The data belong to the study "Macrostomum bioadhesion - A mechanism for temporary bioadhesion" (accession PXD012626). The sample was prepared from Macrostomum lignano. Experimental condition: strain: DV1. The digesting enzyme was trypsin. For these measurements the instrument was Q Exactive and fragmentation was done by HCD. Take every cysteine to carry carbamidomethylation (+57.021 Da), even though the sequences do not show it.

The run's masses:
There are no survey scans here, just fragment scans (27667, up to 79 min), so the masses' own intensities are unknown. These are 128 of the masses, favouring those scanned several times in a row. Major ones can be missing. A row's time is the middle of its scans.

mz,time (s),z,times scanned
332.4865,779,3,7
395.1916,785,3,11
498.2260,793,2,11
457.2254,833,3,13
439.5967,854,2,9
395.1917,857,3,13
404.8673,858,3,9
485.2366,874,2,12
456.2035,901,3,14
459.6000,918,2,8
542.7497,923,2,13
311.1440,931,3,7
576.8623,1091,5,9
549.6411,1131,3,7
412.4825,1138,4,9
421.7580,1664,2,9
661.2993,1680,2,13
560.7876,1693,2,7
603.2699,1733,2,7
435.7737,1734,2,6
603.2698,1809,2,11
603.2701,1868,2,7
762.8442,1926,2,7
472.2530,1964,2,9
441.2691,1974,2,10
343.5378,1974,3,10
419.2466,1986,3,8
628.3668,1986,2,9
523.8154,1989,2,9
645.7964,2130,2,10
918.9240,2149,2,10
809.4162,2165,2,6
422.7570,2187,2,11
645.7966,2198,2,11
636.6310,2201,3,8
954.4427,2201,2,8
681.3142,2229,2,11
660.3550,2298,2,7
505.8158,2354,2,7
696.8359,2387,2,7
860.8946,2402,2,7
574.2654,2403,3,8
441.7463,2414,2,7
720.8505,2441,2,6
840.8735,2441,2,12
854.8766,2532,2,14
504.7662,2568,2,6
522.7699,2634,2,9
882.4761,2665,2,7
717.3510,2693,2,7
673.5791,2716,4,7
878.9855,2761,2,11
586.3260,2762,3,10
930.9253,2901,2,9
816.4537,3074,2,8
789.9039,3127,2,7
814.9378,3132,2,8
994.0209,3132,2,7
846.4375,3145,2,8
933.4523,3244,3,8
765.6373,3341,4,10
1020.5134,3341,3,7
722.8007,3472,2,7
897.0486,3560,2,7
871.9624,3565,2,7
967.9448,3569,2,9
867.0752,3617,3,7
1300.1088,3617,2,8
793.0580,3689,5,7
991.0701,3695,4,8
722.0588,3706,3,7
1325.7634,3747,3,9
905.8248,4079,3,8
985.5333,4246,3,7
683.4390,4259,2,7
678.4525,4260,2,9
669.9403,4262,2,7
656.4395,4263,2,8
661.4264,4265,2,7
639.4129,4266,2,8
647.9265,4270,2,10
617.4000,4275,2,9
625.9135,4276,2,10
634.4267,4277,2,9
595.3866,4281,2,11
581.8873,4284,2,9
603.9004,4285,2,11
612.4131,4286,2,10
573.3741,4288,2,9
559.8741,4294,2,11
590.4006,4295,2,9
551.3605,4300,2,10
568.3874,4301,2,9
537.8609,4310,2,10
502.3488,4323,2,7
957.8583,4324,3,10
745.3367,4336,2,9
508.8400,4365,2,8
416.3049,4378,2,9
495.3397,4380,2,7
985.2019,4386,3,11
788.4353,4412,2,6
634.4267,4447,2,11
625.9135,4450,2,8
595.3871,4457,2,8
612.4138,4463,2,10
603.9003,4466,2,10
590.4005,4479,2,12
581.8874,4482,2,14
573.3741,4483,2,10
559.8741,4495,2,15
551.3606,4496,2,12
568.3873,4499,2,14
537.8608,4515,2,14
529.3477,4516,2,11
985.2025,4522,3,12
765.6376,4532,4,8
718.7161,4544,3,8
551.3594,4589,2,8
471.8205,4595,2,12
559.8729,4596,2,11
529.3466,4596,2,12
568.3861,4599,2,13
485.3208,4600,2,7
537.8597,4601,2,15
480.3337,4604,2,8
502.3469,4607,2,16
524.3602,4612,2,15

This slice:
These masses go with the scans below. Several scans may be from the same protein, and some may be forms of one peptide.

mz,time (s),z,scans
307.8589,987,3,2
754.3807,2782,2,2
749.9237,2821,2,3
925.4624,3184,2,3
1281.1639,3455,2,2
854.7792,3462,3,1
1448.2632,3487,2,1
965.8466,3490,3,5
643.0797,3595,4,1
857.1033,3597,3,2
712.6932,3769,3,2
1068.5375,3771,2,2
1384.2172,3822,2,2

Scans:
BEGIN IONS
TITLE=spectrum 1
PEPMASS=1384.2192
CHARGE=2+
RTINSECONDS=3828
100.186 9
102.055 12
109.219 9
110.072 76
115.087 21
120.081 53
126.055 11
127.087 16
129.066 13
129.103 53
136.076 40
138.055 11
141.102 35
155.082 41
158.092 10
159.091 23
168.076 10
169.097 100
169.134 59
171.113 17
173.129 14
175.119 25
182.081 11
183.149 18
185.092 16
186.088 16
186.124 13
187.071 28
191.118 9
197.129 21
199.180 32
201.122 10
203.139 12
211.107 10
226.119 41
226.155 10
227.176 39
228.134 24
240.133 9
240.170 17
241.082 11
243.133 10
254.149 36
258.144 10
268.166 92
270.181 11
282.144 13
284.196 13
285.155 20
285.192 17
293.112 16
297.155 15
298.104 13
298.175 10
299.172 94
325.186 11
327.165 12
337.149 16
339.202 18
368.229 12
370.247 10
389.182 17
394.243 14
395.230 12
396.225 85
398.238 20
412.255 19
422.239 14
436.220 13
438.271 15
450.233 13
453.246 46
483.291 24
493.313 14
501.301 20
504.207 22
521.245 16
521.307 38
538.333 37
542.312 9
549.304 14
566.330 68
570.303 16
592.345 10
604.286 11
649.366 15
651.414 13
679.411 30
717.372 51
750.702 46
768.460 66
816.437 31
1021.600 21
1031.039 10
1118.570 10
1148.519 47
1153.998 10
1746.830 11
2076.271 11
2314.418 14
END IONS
Peak labels:
mz,ion
110.072,immonium H
768.460,y8+
120.081,immonium F
717.372,b6+
1148.519,b10+
136.076,immonium Y
816.437,b7+
1021.600,y11+
501.301,y5+
570.303,b5+
203.139,y2+
1746.830,b16+
270.181,b3+
542.312,a5+
Possible peptides:
1. LVGYHFVGCDPSIMGIGPVPAVQGLLA	fairly high

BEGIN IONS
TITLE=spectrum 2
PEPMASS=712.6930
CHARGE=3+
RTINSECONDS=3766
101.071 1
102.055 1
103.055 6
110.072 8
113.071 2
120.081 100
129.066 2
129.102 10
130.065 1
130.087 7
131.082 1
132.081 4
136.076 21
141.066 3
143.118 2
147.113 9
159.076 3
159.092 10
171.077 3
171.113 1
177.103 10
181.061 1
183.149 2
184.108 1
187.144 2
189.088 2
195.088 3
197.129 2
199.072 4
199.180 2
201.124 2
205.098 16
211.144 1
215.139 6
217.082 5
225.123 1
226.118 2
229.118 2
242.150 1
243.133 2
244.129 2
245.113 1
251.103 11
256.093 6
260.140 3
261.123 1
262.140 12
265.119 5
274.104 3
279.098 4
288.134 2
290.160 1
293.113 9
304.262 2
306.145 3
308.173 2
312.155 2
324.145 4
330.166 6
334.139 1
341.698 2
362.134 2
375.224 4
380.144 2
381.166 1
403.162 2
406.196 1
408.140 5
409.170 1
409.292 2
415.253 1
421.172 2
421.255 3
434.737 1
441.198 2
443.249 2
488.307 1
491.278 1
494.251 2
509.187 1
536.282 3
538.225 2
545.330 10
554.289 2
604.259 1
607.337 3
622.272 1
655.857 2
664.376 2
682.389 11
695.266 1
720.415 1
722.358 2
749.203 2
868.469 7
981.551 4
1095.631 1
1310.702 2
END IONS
Peak labels:
mz,ion
120.081,immonium F
136.076,immonium Y
205.098,b2+
262.140,y2+
682.389,y6+
251.103,int DY-CO
177.103,a2+
545.330,y5+
159.092,immonium W
129.102,y1-H2O+
293.113,int YE
147.113,y1+
110.072,immonium H
130.087,y1-NH3+
868.469,y7+
256.093,int GTD-H2O
215.139,int LT
330.166,int LTD
217.082,int TD
265.119,int YE-CO
408.140,int DYE
279.098,int DY
375.224,y3+
981.551,y8+
199.072,int TD-H2O
324.145,int WH
421.255,int HGLI
306.145,b3+
141.066,int GT-H2O
274.104,int GTD
195.088,int HG
159.076,int GT
197.129,int LT-H2O
308.173,int HGL
421.172,b4+
143.118,int GL-CO
201.124,int DL-CO
494.251,int LWHG
244.129,y2-H2O+
443.249,int LTDL
189.088,int TD-CO
403.162,b4-H2O+
288.134,b3-H2O+
341.698,y6++
187.144,int LT-CO
362.134,int TDY-H2O
380.144,int TDY
312.155,int LTD-H2O
243.133,int EL
1310.702,y11+
229.118,int DL
655.857,y11++
664.376,y6-H2O+
381.166,int WHG
434.737,y7++
225.123,int EL-H2O
488.307,y4+
406.196,int YEL
102.055,immonium E
245.113,y2-NH3+
509.187,int TDYE
491.278,y8++
171.113,int GL
695.266,b6-H2O+
131.082,int GT-CO
Possible peptides:
1. FGTDYELTDLLWHGLIDK	high

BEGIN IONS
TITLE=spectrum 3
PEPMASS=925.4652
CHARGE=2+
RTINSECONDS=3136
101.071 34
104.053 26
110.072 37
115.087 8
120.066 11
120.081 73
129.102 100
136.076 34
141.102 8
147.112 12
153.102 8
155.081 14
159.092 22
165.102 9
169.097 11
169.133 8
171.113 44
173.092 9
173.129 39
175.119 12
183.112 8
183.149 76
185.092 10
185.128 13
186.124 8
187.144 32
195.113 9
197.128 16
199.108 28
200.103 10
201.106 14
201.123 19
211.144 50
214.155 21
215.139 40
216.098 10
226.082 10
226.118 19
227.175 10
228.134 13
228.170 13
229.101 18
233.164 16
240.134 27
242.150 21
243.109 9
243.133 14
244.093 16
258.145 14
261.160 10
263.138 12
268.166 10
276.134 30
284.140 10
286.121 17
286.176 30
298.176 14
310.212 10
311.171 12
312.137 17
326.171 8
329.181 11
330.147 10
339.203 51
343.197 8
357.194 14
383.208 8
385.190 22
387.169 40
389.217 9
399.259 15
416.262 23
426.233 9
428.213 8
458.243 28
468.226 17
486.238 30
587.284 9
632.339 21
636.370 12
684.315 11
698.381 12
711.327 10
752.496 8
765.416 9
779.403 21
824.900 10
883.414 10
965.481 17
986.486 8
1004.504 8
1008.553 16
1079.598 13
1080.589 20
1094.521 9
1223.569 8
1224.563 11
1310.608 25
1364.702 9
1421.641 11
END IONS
Peak labels:
mz,ion
120.081,immonium F
171.113,a2+
215.139,y2-H2O+
387.169,b4+
101.071,immonium Q
486.238,b5+
458.243,a5+
199.108,b2+
240.134,int GVT-H2O
104.053,immonium M
385.190,int PMGV
632.339,y11++
468.226,b5-H2O+
286.121,int PMG
312.137,b3-H2O+
258.145,int GVT
311.171,int AEK-H2O
636.370,y5+
120.066,y1+
329.181,int AEK
330.147,b3+
587.284,b6+
1364.702,y12+
389.217,int FQL
765.416,y6+
343.197,y3-H2O+
428.213,int AENL
Possible peptides:
1. TPMGVTAENLAEKFQLT	fairly high

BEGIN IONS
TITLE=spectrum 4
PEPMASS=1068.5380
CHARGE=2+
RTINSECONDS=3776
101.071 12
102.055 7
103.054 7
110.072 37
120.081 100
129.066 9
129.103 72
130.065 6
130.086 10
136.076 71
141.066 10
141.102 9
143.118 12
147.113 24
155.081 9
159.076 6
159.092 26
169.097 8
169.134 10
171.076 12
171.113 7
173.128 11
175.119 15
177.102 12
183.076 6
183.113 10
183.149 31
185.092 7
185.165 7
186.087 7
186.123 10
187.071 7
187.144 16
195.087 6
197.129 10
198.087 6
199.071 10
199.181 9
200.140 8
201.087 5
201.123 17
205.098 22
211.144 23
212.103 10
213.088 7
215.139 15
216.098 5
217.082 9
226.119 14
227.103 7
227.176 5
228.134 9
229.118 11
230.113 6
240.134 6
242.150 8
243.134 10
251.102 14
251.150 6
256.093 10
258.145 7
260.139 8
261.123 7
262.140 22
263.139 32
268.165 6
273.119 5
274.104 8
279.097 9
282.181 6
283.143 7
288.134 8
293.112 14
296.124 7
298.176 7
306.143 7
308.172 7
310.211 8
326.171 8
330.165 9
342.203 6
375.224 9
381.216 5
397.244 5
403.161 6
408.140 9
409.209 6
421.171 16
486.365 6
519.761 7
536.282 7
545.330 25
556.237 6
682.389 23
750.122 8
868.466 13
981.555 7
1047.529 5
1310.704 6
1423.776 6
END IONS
The same neutral mass as scan 2, at another charge and at about the same time. The peaks in common include that scan's y1+, y2+, y3+, y5+, y6+, y7+, y8+ and y11+.
Peak labels:
mz,ion
120.081,immonium F
129.103,y1-H2O+
136.076,immonium Y
110.072,immonium H
159.092,immonium W
545.330,y5+
147.113,y1+
682.389,y6+
205.098,b2+
262.140,y2+
421.171,b4+
868.466,y7+
177.102,a2+
130.086,y1-NH3+
256.093,int GTD-H2O
375.224,y3+
330.165,int LTD
408.140,int DYE
288.134,b3-H2O+
274.104,int GTD
981.555,y8+
306.143,b3+
308.172,int HGL
102.055,immonium E
403.161,b4-H2O+
1310.704,y11+
342.203,int DLL
Possible peptides:
1. FGTDYELTDLLWHGLIDK	high

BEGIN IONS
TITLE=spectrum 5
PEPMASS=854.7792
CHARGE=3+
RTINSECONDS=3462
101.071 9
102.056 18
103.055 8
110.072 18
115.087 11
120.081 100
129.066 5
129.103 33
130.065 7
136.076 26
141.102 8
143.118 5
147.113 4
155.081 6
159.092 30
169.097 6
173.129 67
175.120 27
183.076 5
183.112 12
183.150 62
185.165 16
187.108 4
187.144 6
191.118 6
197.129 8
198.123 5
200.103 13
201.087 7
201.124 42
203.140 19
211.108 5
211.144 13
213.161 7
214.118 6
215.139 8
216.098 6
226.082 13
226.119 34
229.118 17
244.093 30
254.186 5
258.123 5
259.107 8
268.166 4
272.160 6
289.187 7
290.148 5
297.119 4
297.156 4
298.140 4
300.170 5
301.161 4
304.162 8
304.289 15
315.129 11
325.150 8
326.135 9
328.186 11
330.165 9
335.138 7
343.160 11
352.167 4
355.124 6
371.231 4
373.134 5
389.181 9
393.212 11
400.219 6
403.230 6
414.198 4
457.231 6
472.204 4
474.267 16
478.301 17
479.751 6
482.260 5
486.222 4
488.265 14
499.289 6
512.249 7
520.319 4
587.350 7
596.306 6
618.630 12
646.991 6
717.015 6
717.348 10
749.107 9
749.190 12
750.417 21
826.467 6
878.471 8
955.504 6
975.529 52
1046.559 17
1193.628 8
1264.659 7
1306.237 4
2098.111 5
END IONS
Peak labels:
mz,ion
120.081,immonium F
173.129,a2+
975.529,y8+
201.124,b2+
175.120,y1+
136.076,immonium Y
750.417,y6+
102.056,immonium E
1046.559,y9+
474.267,y4+
488.265,y8++
183.112,b2-H2O+
328.186,int VDL
315.129,int NEA
343.160,int QVD
389.181,int PQY
101.071,immonium Q
1193.628,y10+
878.471,y7+
304.162,y2+
587.350,y5+
1264.659,y11+
955.504,b9+
272.160,b3+
596.306,b6-H2O+
400.219,b4+
403.230,y3+
457.231,int DLVE
499.289,b5+
479.751,y8-NH3++
826.467,b8+
482.260,b5-NH3+
290.148,int AFA
472.204,int EVNE
297.119,int NEA-H2O
414.198,int AQVD
297.156,int APQ
Possible peptides:
1. SLAQVDLVEVNEAFAPQYLAVER with an M+1 precursor	fairly high

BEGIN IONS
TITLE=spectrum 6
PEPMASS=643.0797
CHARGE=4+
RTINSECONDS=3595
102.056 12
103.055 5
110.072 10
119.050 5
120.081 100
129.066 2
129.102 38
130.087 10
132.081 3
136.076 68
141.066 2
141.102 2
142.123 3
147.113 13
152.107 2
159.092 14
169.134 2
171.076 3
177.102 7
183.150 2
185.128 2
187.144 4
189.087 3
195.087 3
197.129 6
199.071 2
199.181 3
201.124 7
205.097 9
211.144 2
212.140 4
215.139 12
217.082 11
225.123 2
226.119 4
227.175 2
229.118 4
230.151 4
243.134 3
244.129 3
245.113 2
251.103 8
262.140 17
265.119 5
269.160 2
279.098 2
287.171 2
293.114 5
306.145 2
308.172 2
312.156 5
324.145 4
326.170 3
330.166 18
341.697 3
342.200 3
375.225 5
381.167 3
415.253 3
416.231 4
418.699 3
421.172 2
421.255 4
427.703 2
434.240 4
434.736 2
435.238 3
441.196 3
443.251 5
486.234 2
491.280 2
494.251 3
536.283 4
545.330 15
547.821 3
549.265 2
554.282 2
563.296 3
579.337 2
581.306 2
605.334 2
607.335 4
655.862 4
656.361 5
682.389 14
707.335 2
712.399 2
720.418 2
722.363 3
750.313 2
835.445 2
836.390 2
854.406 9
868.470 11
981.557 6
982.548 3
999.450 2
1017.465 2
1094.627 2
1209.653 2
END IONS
Relative to scan 4, this peptide measures about 433.23 Da heavier. Shared peaks include that scan's b3+, y1+, y2+, y3+, y5+, y6+, y7+ and y8+. Moved by the same mass: scan 4's b4+ to 854.406 (b8+ here).
Peak labels:
mz,ion
120.081,immonium F
136.076,immonium Y
129.102,y1-H2O+
330.166,int LTD
262.140,y2+
545.330,y5+
682.389,y6+
159.092,immonium W
147.113,y1+
102.056,immonium E
215.139,int LT
868.470,y7+
217.082,int TD
110.072,immonium H
130.087,y1-NH3+
205.097,b2+
854.406,b8+
251.103,int DY-CO
177.102,a2+
201.124,int DL-CO
197.129,int LT-H2O
981.557,y8+
443.251,int LTDL
312.156,int LTD-H2O
656.361,y11++ 13C
293.114,int YE
375.225,y3+
265.119,int YE-CO
434.240,b4+
229.118,int DL
416.231,b4-H2O+
324.145,int WH
230.151,int TK
187.144,int LT-CO
655.862,y11++
212.140,int TK-H2O
421.255,int HGLI
199.181,int LL-CO
547.821,y9++
243.134,int EL
195.087,int HG
563.296,b5-H2O+
342.200,int DLL
244.129,y2-H2O+
341.697,y6++
494.251,int LWHG
189.087,int TD-CO
418.699,b8-H2O++
722.363,b7-NH3+
381.167,int WHG
581.306,b5+
836.390,b8-H2O+
1017.465,b9+
605.334,y10++
712.399,y12++
269.160,int GTK-H2O
227.175,int LL
306.145,b3+
225.123,int EL-H2O
308.172,int HGL
1209.653,y10+
427.703,b8++
279.098,int DY
999.450,b9-H2O+
434.736,y7++
287.171,int GTK
199.071,int TD-H2O
245.113,y2-NH3+
421.172,int FGTD
491.280,y8++
1094.627,y9+
Possible peptides:
1. FGTKFGTDYELTDLLWHGLIDK	high

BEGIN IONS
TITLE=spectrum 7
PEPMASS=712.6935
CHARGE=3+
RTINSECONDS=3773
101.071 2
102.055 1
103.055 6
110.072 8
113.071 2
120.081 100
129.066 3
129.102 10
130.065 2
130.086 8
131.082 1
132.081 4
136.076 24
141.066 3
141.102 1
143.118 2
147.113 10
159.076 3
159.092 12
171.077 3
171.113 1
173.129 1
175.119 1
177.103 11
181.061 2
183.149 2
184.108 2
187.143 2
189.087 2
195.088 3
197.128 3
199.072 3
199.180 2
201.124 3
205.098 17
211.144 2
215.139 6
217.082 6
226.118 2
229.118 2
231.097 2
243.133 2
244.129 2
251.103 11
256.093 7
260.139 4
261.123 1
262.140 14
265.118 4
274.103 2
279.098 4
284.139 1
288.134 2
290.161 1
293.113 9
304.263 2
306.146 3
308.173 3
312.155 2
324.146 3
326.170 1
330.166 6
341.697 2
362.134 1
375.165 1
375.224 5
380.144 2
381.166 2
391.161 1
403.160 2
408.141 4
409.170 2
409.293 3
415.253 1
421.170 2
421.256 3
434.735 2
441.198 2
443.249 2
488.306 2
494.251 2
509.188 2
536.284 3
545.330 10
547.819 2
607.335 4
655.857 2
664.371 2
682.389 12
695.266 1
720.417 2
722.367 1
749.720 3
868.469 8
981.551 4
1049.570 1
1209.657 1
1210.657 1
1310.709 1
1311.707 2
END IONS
Same precursor as scan 2 and at about the same time. The peaks in common include that scan's y5+, y6+, y6++, y7+, y7++, y8+, y11+ and y11++.
Peak labels:
mz,ion
120.081,immonium F
136.076,immonium Y
205.098,b2+
262.140,y2+
159.092,immonium W
682.389,y6+
251.103,int DY-CO
177.103,a2+
147.113,y1+
129.102,y1-H2O+
545.330,y5+
293.113,int YE
130.086,y1-NH3+
868.469,y7+
110.072,immonium H
256.093,int GTD-H2O
330.166,int LTD
215.139,int LT
217.082,int TD
375.224,y3+
265.118,int YE-CO
981.551,y8+
408.141,int DYE
279.098,int DY
141.066,int GT-H2O
199.072,int TD-H2O
306.146,b3+
308.173,int HGL
201.124,int DL-CO
195.088,int HG
324.146,int WH
421.256,int HGLI
197.128,int LT-H2O
159.076,int GT
244.129,y2-H2O+
243.133,int EL
421.170,b4+
443.249,int LTDL
341.697,y6++
655.857,y11++
403.160,b4-H2O+
189.087,int TD-CO
380.144,int TDY
143.118,int GL-CO
434.735,y7++
288.134,b3-H2O+
187.143,int LT-CO
488.306,y4+
1311.707,y11+ 13C
494.251,int LWHG
547.819,y9++
274.103,int GTD
312.155,int LTD-H2O
381.166,int WHG
229.118,int DL
664.371,y6-H2O+
509.188,int TDYE
362.134,int TDY-H2O
171.113,int GL
131.082,int GT-CO
1310.709,y11+
102.055,immonium E
695.266,b6-H2O+
1210.657,y10+ 13C
1209.657,y10+
Possible peptides:
1. FGTDYELTDLLWHGLIDK	high

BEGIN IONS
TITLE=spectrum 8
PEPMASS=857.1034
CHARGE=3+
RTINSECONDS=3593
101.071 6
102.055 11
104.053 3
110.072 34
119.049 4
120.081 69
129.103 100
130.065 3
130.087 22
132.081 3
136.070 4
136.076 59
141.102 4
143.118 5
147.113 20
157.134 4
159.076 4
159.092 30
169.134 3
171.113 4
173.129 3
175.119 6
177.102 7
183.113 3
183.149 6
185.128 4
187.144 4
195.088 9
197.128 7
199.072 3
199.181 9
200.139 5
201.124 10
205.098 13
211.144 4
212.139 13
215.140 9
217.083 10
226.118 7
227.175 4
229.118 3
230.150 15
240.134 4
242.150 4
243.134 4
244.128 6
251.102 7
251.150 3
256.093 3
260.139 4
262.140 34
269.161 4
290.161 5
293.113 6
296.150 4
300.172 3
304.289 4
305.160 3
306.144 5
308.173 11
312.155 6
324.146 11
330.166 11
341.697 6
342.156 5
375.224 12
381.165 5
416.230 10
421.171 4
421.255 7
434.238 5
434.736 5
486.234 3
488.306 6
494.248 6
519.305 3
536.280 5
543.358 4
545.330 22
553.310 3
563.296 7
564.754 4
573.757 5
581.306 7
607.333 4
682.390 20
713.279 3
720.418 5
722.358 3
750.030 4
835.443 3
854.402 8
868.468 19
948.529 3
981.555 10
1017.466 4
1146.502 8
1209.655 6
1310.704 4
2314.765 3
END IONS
The same neutral mass as scan 6, in a different charge state and at about the same time. The peaks in common include scan 6's y3+, y5+, y6+, y6++, y7+, y7++, y8+ and y10+.
Peak labels:
mz,ion
129.103,y1-H2O+
120.081,immonium F
136.076,immonium Y
262.140,y2+
110.072,immonium H
159.092,immonium W
545.330,y5+
130.087,y1-NH3+
147.113,y1+
682.390,y6+
868.468,y7+
230.150,int TK
212.139,int TK-H2O
205.098,b2+
375.224,y3+
102.055,immonium E
308.173,int HGL
330.166,int LTD
324.146,int WH
201.124,int DL-CO
981.555,y8+
217.083,int TD
416.230,b4-H2O+
195.088,int HG
199.181,int LL-CO
215.140,int LT
1146.502,b10+
854.402,b8+
421.255,int HGLI
197.128,int LT-H2O
581.306,b5+
563.296,b5-H2O+
177.102,a2+
293.113,int YE
488.306,y4+
1209.655,y10+
494.248,int LWHG
244.128,y2-H2O+
312.155,int LTD-H2O
341.697,y6++
143.118,int GL-CO
306.144,b3+
434.736,y7++
381.165,int WHG
573.757,b10++
434.238,b4+
159.076,int GT
227.175,int LL
1310.704,y11+
187.144,int LT-CO
421.171,int FGTD
1017.466,b9+
171.113,int GL
564.754,b10-H2O++
296.150,int WH-CO
243.134,int EL
722.358,b7-NH3+
229.118,int DL
199.072,int TD-H2O
553.310,a5+
300.172,int LW
Possible peptides:
1. FGTKFGTDYELTDLLWHGLIDK	high

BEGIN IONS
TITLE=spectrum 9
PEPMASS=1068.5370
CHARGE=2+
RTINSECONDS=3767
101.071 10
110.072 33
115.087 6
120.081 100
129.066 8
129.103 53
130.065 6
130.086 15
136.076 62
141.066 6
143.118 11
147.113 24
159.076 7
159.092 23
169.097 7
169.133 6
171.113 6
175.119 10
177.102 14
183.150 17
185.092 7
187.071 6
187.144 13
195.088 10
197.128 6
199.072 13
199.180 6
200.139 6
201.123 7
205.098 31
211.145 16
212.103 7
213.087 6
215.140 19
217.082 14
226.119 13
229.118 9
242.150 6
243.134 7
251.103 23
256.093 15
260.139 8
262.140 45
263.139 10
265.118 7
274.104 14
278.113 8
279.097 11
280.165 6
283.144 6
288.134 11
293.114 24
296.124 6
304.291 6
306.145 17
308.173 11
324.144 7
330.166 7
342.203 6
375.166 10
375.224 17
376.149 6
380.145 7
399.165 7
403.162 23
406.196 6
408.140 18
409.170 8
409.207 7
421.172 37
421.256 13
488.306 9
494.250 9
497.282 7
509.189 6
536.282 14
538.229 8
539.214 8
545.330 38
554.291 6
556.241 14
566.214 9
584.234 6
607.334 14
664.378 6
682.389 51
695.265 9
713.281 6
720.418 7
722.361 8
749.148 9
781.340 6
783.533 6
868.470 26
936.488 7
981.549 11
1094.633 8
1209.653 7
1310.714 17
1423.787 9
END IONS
Same neutral mass as scan 7, in a different charge state and at about the same time. Recurring here: that scan's y3+, y4+, y5+, y6+, y7+, y8+, y10+ and y11+.
Peak labels:
mz,ion
120.081,immonium F
136.076,immonium Y
129.103,y1-H2O+
682.389,y6+
262.140,y2+
545.330,y5+
421.172,b4+
110.072,immonium H
205.098,b2+
868.470,y7+
147.113,y1+
293.114,int YE
251.103,int DY-CO
159.092,immonium W
403.162,b4-H2O+
215.140,int LT
408.140,int DYE
306.145,b3+
375.224,y3+
1310.714,y11+
130.086,y1-NH3+
256.093,int GTD-H2O
556.241,a5+
177.102,a2+
274.104,int GTD
217.082,int TD
199.072,int TD-H2O
421.256,int HGLI
187.144,int LT-CO
308.173,int HGL
981.549,y8+
143.118,int GL-CO
288.134,b3-H2O+
279.097,int DY
195.088,int HG
229.118,int DL
1423.787,y12+
695.265,b6-H2O+
488.306,y4+
494.250,int LWHG
1094.633,y9+
324.144,int WH
330.166,int LTD
1209.653,y10+
201.123,int DL-CO
265.118,int YE-CO
380.145,int TDY
159.076,int GT
243.134,int EL
171.113,int GL
406.196,int YEL
584.234,b5+
664.378,y6-H2O+
141.066,int GT-H2O
197.128,int LT-H2O
342.203,int DLL
713.281,b6+
509.189,int TDYE
Possible peptides:
1. FGTDYELTDLLWHGLIDK	high

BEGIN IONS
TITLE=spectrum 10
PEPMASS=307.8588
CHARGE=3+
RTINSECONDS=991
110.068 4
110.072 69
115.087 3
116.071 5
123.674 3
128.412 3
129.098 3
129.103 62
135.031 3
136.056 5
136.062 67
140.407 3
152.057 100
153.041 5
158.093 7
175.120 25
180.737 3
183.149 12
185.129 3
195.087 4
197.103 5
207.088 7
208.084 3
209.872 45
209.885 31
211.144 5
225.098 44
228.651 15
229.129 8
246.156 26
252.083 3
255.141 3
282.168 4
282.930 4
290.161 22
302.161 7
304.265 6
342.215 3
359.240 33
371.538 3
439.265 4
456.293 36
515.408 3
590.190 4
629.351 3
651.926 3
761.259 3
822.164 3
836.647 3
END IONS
Peak labels:
mz,ion
110.072,immonium H
225.098,b2+
456.293,y4+
359.240,y3+
246.156,y2+
175.120,y1+
228.651,y4++
229.129,y2-NH3+
207.088,b2-H2O+
158.093,y1-NH3+
197.103,a2+
439.265,y4-NH3+
282.168,b5++
342.215,y3-NH3+
Possible peptides:
1. HSLKPLAR	high

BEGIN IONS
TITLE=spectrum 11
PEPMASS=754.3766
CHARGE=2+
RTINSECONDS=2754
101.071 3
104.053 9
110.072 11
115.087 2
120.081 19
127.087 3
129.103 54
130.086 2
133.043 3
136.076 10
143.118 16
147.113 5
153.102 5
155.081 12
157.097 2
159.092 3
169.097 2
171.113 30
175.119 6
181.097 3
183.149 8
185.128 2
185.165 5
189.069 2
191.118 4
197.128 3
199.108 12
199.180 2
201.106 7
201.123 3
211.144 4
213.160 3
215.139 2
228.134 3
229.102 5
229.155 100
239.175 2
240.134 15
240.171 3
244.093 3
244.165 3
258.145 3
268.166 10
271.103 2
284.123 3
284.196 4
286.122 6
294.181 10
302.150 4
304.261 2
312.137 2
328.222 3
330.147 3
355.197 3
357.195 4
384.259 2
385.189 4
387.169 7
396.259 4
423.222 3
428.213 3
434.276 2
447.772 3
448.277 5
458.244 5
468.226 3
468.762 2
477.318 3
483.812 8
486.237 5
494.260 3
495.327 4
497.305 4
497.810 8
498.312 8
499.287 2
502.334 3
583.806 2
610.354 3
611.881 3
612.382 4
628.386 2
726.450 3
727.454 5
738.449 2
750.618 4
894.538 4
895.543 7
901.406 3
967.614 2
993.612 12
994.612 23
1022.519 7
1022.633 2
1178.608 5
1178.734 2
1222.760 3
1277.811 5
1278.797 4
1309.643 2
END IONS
Relative to scan 3, the neutral mass is about 342.18 Da lighter. Shared peaks include scan 3's b2+, b3+, b4+ and b5+. Shifted by that mass: scan 3's y12+ to 1022.519 (y9+ here).
Peak labels:
mz,ion
171.113,a2+
120.081,immonium F
199.108,b2+
294.181,y2+
104.053,immonium M
387.169,b4+
1022.519,y9+
486.237,b5+
1178.608,y11+
458.244,a5+
302.150,a3+
901.406,b9+
468.226,b5-H2O+
423.222,y3+
494.260,y4+
330.147,b3+
181.097,b2-H2O+
312.137,b3-H2O+
1309.643,y12+
Possible peptides:
1. TPMGVTAENLAEKF	fairly high

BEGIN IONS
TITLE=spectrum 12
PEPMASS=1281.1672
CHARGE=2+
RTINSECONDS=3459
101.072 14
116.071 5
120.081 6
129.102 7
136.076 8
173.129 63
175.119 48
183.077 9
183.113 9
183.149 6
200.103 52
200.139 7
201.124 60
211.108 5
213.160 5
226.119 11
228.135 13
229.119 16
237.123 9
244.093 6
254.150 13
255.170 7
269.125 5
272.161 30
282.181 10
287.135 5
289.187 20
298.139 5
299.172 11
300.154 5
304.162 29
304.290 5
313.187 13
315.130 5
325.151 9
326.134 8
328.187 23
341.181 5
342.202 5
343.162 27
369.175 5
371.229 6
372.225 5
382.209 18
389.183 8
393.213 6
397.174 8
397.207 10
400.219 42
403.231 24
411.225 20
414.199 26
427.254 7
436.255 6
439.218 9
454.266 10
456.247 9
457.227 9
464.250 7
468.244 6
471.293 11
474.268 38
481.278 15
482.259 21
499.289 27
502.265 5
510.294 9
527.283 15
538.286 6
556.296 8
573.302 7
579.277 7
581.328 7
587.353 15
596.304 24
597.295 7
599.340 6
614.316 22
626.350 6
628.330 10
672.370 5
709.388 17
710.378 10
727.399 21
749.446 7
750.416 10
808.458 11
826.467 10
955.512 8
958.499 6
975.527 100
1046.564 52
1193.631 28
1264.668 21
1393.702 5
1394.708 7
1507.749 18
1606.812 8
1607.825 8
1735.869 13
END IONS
Peak labels:
mz,ion
975.527,y8+
173.129,a2+
201.124,b2+
1046.564,y9+
200.103,int AQ
175.119,y1+
400.219,b4+
474.268,y4+
272.161,b3+
304.162,y2+
1193.631,y10+
499.289,b5+
343.162,int QVD
414.199,int AQVD
596.304,b6-H2O+
403.231,y3+
328.187,int VDL
614.316,b6+
1264.668,y11+
482.259,b5-NH3+
727.399,b7+
382.209,b4-H2O+
1507.749,y13+
709.388,b7-H2O+
229.119,int DL
481.278,b5-H2O+
587.353,y5+
101.072,immonium Q
228.135,int QV
254.150,b3-H2O+
313.187,int LAQ
1735.869,y15+
299.172,int AQV
226.119,int PQ
808.458,b8-H2O+
471.293,a5+
826.467,b8+
750.416,y6+
710.378,b7-NH3+
457.227,int DLVE
456.247,int QVDL
183.113,b2-H2O+
1607.825,y14+ 13C
955.512,b9+
389.183,int PQY
136.076,immonium Y
1606.812,y14+
200.139,int QV-CO
573.302,int PQYLA
427.254,int VDLV
1394.708,y12+ 13C
244.093,int NE
958.499,y8-NH3+
120.081,immonium F
287.135,y2-NH3+
315.130,int NEA
502.265,int PQYL
1393.702,y12+
372.225,a4+
300.154,int AVE
672.370,int PQYLAV
213.160,int LV
342.202,int LVE
Possible peptides:
1. SLAQVDLVEVNEAFAPQYLAVER	high

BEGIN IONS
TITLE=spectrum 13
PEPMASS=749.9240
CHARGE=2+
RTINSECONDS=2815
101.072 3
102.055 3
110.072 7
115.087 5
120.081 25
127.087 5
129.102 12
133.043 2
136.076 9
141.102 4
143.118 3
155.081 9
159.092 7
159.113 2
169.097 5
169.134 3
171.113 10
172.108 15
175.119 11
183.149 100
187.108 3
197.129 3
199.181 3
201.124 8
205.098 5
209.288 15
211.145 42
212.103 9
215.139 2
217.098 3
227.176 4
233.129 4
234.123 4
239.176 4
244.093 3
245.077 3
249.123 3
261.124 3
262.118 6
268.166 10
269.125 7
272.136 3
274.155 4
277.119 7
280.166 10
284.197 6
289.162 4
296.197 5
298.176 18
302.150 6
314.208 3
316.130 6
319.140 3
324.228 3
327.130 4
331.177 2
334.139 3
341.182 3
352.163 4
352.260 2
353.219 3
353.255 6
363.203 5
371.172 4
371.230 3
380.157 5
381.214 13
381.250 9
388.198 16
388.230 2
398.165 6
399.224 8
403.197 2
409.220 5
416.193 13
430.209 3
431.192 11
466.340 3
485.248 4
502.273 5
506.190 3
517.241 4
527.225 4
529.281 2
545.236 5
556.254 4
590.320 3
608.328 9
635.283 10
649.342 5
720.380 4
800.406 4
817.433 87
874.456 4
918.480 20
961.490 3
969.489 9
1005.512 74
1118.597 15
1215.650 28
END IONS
Peak labels:
mz,ion
817.433,y7+
1005.512,y9+
1215.650,y11+
120.081,immonium F
918.480,y8+
298.176,int PIS
1118.597,y10+
175.119,y1+
171.113,b2+
268.166,int GLP
280.166,int PIS-H2O
381.250,b4+
608.328,y11++
399.224,int PIST
353.255,a4+
284.197,b3+
649.342,y5+
502.273,y4+
409.220,y7++
289.162,y2+
800.406,y7-NH3+
485.248,y4-NH3+
720.380,y6+
143.118,a2+
430.209,int PAFN
324.228,int LPI
272.136,y2-NH3+
529.281,int PAFNV
388.230,y3+
Possible peptides:
1. LGLPISTPAFNVNR	high

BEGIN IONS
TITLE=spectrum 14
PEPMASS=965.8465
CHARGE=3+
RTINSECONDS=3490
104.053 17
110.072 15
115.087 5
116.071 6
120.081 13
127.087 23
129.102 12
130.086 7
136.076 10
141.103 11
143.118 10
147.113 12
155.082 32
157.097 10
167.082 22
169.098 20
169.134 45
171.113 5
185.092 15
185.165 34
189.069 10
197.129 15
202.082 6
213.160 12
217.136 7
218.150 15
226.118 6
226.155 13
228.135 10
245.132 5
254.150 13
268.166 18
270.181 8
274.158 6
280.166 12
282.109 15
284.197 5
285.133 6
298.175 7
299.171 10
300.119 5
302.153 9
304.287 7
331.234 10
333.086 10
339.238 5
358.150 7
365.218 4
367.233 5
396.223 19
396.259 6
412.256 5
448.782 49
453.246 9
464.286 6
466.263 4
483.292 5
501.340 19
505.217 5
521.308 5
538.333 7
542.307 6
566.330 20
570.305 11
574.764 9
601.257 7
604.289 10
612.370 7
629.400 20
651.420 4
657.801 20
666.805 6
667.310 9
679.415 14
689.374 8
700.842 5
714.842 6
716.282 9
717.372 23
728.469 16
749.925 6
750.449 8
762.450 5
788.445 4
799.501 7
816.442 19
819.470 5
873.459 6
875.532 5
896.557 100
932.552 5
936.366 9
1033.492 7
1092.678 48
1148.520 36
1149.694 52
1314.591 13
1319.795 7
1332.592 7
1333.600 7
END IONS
Compared with scan 1, the neutral mass is about 128.09 Da heavier. Shared peaks include that scan's b3+, b5+, b6+, b7+ and b10+. Shifted by that mass: that scan's y2+ to 331.234 (y3+ here), y5+ to 629.400 (y6+ here), y8+ to 896.557 (y9+ here), y11+ to 1149.694 (y12+ here).
Peak labels:
mz,ion
896.557,y9+
1149.694,y12+
448.782,y9++
1092.678,y11+
169.134,int PV-CO
1148.520,b10+
185.165,a2+
155.082,int GP
127.087,int GP-CO
717.372,b6+
167.082,int PS-H2O
169.098,int PA
566.330,int PAVQGL
657.801,b12-H2O++
629.400,y6+
816.442,b7+
501.340,y5+
396.223,int PAVQ
268.166,int IGP
104.053,immonium M
728.469,y7+
185.092,int PS
218.150,y2+
282.109,int DPS-H2O
110.072,immonium H
197.129,int PV
254.150,int GPV
1314.591,b12-H2O+
120.081,immonium F
280.166,int PSI-H2O
147.113,y1+
129.102,y1-H2O+
213.160,b2+
570.305,b5+
141.103,int PA-CO
136.076,immonium Y
228.135,int VQ
299.171,int AVQ
143.118,int GI-CO
331.234,y3+
189.069,int MG
333.086,int GCD
157.097,int VG
453.246,int PAVQG
302.153,int IMG
667.310,b12++ 13C
574.764,b10++
270.181,b3+
689.374,a6+
1033.492,b9+
358.150,int GYH
799.501,y8+
1319.795,y14+
1333.600,b12+ 13C
298.175,int PSI
1332.592,b12+
217.136,int IM-CO
130.086,y1-NH3+
538.333,y11-NH3++
612.370,y6-NH3+
666.805,b12++
873.459,b8+
285.133,int HF
464.286,int PVPAV
542.307,a5+
245.132,int IM
505.217,int GYHF
171.113,int GI
300.119,int DPS
412.256,int QGLL
367.233,int IGPV
284.197,int GLL
788.445,a7+
365.218,int PVPA
Possible peptides:
1. LVGYHFVGCDPSIMGIGPVPAVQGLLAK	high

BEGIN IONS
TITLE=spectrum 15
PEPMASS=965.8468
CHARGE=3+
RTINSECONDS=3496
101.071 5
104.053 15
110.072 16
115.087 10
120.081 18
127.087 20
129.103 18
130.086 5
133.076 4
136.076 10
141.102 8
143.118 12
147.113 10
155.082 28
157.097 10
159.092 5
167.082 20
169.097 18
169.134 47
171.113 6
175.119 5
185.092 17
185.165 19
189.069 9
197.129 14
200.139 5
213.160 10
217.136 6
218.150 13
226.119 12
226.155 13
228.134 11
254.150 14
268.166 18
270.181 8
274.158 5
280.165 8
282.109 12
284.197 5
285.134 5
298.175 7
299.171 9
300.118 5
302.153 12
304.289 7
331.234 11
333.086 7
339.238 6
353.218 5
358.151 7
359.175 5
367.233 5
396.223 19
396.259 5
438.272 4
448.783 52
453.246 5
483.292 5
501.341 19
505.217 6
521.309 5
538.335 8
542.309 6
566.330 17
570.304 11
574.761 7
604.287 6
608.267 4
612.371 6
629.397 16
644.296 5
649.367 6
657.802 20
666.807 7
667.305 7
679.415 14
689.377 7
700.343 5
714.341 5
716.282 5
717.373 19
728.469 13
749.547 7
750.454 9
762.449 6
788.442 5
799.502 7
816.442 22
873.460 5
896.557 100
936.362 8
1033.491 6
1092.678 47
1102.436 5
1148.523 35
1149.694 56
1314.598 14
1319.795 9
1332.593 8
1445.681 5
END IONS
Same precursor as scan 14 and at about the same time. The peaks in common include scan 14's y6+, y7+, y8+, y9+, y9++, y11+, y12+ and y14+.
Peak labels:
mz,ion
896.557,y9+
1149.694,y12+
448.783,y9++
1092.678,y11+
169.134,int PV-CO
1148.523,b10+
155.082,int GP
816.442,b7+
127.087,int GP-CO
657.802,b12-H2O++
167.082,int PS-H2O
396.223,int PAVQ
185.165,a2+
717.373,b6+
501.341,y5+
129.103,y1-H2O+
169.097,int PA
120.081,immonium F
268.166,int IGP
185.092,int PS
566.330,int PAVQGL
629.397,y6+
110.072,immonium H
104.053,immonium M
197.129,int PV
1314.598,b12-H2O+
254.150,int GPV
728.469,y7+
218.150,y2+
282.109,int DPS-H2O
302.153,int IMG
143.118,int GI-CO
228.134,int VQ
331.234,y3+
570.304,b5+
213.160,b2+
157.097,int VG
136.076,immonium Y
147.113,y1+
1319.795,y14+
189.069,int MG
299.171,int AVQ
1332.593,b12+
538.335,y11-NH3++
280.165,int PSI-H2O
141.102,int PA-CO
270.181,b3+
667.305,b12++ 13C
799.502,y8+
689.377,a6+
574.761,b10++
333.086,int GCD
298.175,int PSI
666.807,b12++
358.151,int GYH
505.217,int GYHF
171.113,int GI
612.371,y6-NH3+
1033.491,b9+
542.309,a5+
130.086,y1-NH3+
367.233,int IGPV
300.118,int DPS
284.197,int GLL
788.442,a7+
453.246,int PAVQG
359.175,int MGIG
200.139,y2-H2O+
873.460,b8+
1445.681,b13+
101.071,immonium Q
285.134,int HF
714.341,b13-H2O++
Possible peptides:
1. LVGYHFVGCDPSIMGIGPVPAVQGLLAK	high

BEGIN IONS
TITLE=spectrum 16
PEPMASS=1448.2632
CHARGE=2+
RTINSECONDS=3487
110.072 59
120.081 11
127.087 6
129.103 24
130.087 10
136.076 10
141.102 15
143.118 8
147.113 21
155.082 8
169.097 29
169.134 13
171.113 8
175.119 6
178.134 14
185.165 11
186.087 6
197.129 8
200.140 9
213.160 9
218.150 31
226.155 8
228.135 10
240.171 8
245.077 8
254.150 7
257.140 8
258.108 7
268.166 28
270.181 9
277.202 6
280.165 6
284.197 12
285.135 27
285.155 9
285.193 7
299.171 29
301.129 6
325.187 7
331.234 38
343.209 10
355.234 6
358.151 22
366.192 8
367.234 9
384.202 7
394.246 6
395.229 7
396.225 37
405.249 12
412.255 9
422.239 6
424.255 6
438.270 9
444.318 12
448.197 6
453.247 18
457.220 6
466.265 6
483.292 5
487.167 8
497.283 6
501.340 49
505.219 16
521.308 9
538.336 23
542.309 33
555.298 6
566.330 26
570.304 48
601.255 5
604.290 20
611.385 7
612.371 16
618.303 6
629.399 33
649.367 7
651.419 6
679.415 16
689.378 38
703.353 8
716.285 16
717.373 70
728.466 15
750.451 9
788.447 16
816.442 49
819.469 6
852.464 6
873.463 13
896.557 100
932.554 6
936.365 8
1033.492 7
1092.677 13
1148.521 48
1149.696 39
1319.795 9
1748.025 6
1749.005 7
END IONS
The same neutral mass as scan 14, in a different charge state and at about the same time. Shared peaks include scan 14's y3+, y5+, y6+, y7+, y9+, y11+, y12+ and y14+.
Peak labels:
mz,ion
896.557,y9+
717.373,b6+
110.072,immonium H
501.340,y5+
816.442,b7+
570.304,b5+
1148.521,b10+
1149.696,y12+
689.378,a6+
331.234,y3+
396.225,int PAVQ
542.309,a5+
629.399,y6+
218.150,y2+
169.097,int PA
299.171,int AVQ
268.166,int IGP
285.135,int HF
566.330,int PAVQGL
129.103,y1-H2O+
358.151,int GYH
147.113,y1+
453.247,int PAVQG
612.371,y6-NH3+
505.219,int GYHF
788.447,a7+
728.466,y7+
141.102,int PA-CO
169.134,int PV-CO
873.463,b8+
1092.677,y11+
284.197,int GLL
444.318,y4+
185.165,a2+
120.081,immonium F
130.087,y1-NH3+
228.135,int VQ
136.076,immonium Y
285.155,int VQG
367.234,int IGPV
412.255,int QGLL
213.160,b2+
270.181,b3+
1319.795,y14+
200.140,y2-H2O+
171.113,int GI
155.082,int GP
257.140,int HF-CO
143.118,int GI-CO
197.129,int PV
254.150,int GPV
1033.492,b9+
325.187,int GIGP
384.202,int HFV
355.234,int GLLA
127.087,int GP-CO
301.129,int YH
448.197,int YHF
1748.025,y18+
457.220,int VGYH
186.087,int QG
Possible peptides:
1. LVGYHFVGCDPSIMGIGPVPAVQGLLAK	high

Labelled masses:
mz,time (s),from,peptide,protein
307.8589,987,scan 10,HSLKPLAR,"3-ketoacyl-CoA thiolase, mitochondrial (A0A1I8GAA2)"
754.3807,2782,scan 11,TPMGVTAENLAEKF,"3-ketoacyl-CoA thiolase, mitochondrial (A0A1I8GAA2)"
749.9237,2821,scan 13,LGLPISTPAFNVNR,"3-ketoacyl-CoA thiolase, mitochondrial (A0A1I8GAA2)"
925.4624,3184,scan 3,TPMGVTAENLAEKFQLT,"3-ketoacyl-CoA thiolase, mitochondrial (A0A1I8GAA2)"
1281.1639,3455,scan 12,SLAQVDLVEVNEAFAPQYLAVER,"3-ketoacyl-CoA thiolase, mitochondrial (A0A1I8GAA2)"
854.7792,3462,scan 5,SLAQVDLVEVNEAFAPQYLAVER with an M+1 precursor,"3-ketoacyl-CoA thiolase, mitochondrial (A0A1I8GAA2)"
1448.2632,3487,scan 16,LVGYHFVGCDPSIMGIGPVPAVQGLLAK,"3-ketoacyl-CoA thiolase, mitochondrial (A0A1I8GAA2)"
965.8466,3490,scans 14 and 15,LVGYHFVGCDPSIMGIGPVPAVQGLLAK,"3-ketoacyl-CoA thiolase, mitochondrial (A0A1I8GAA2)"
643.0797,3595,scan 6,FGTKFGTDYELTDLLWHGLIDK,"3-ketoacyl-CoA thiolase, mitochondrial (A0A1I8GAA2)"
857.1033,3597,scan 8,FGTKFGTDYELTDLLWHGLIDK,"3-ketoacyl-CoA thiolase, mitochondrial (A0A1I8GAA2)"
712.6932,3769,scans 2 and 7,FGTDYELTDLLWHGLIDK,"3-ketoacyl-CoA thiolase, mitochondrial (A0A1I8GAA2)"
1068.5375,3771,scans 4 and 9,FGTDYELTDLLWHGLIDK,"3-ketoacyl-CoA thiolase, mitochondrial (A0A1I8GAA2)"
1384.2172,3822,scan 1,LVGYHFVGCDPSIMGIGPVPAVQGLLA,"3-ketoacyl-CoA thiolase, mitochondrial (A0A1I8GAA2)"

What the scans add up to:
- Scans 1, 2, 3, 4, 5, 6, 7, 8, 9, 10, 11, 12, 13, 14, 15 and 16: 9 peptides of 3-ketoacyl-CoA thiolase, mitochondrial (A0A1I8GAA2). These scans cover residues 82-95, 139-160, 164-180, 275-310 and 314-336 of its 400 residues.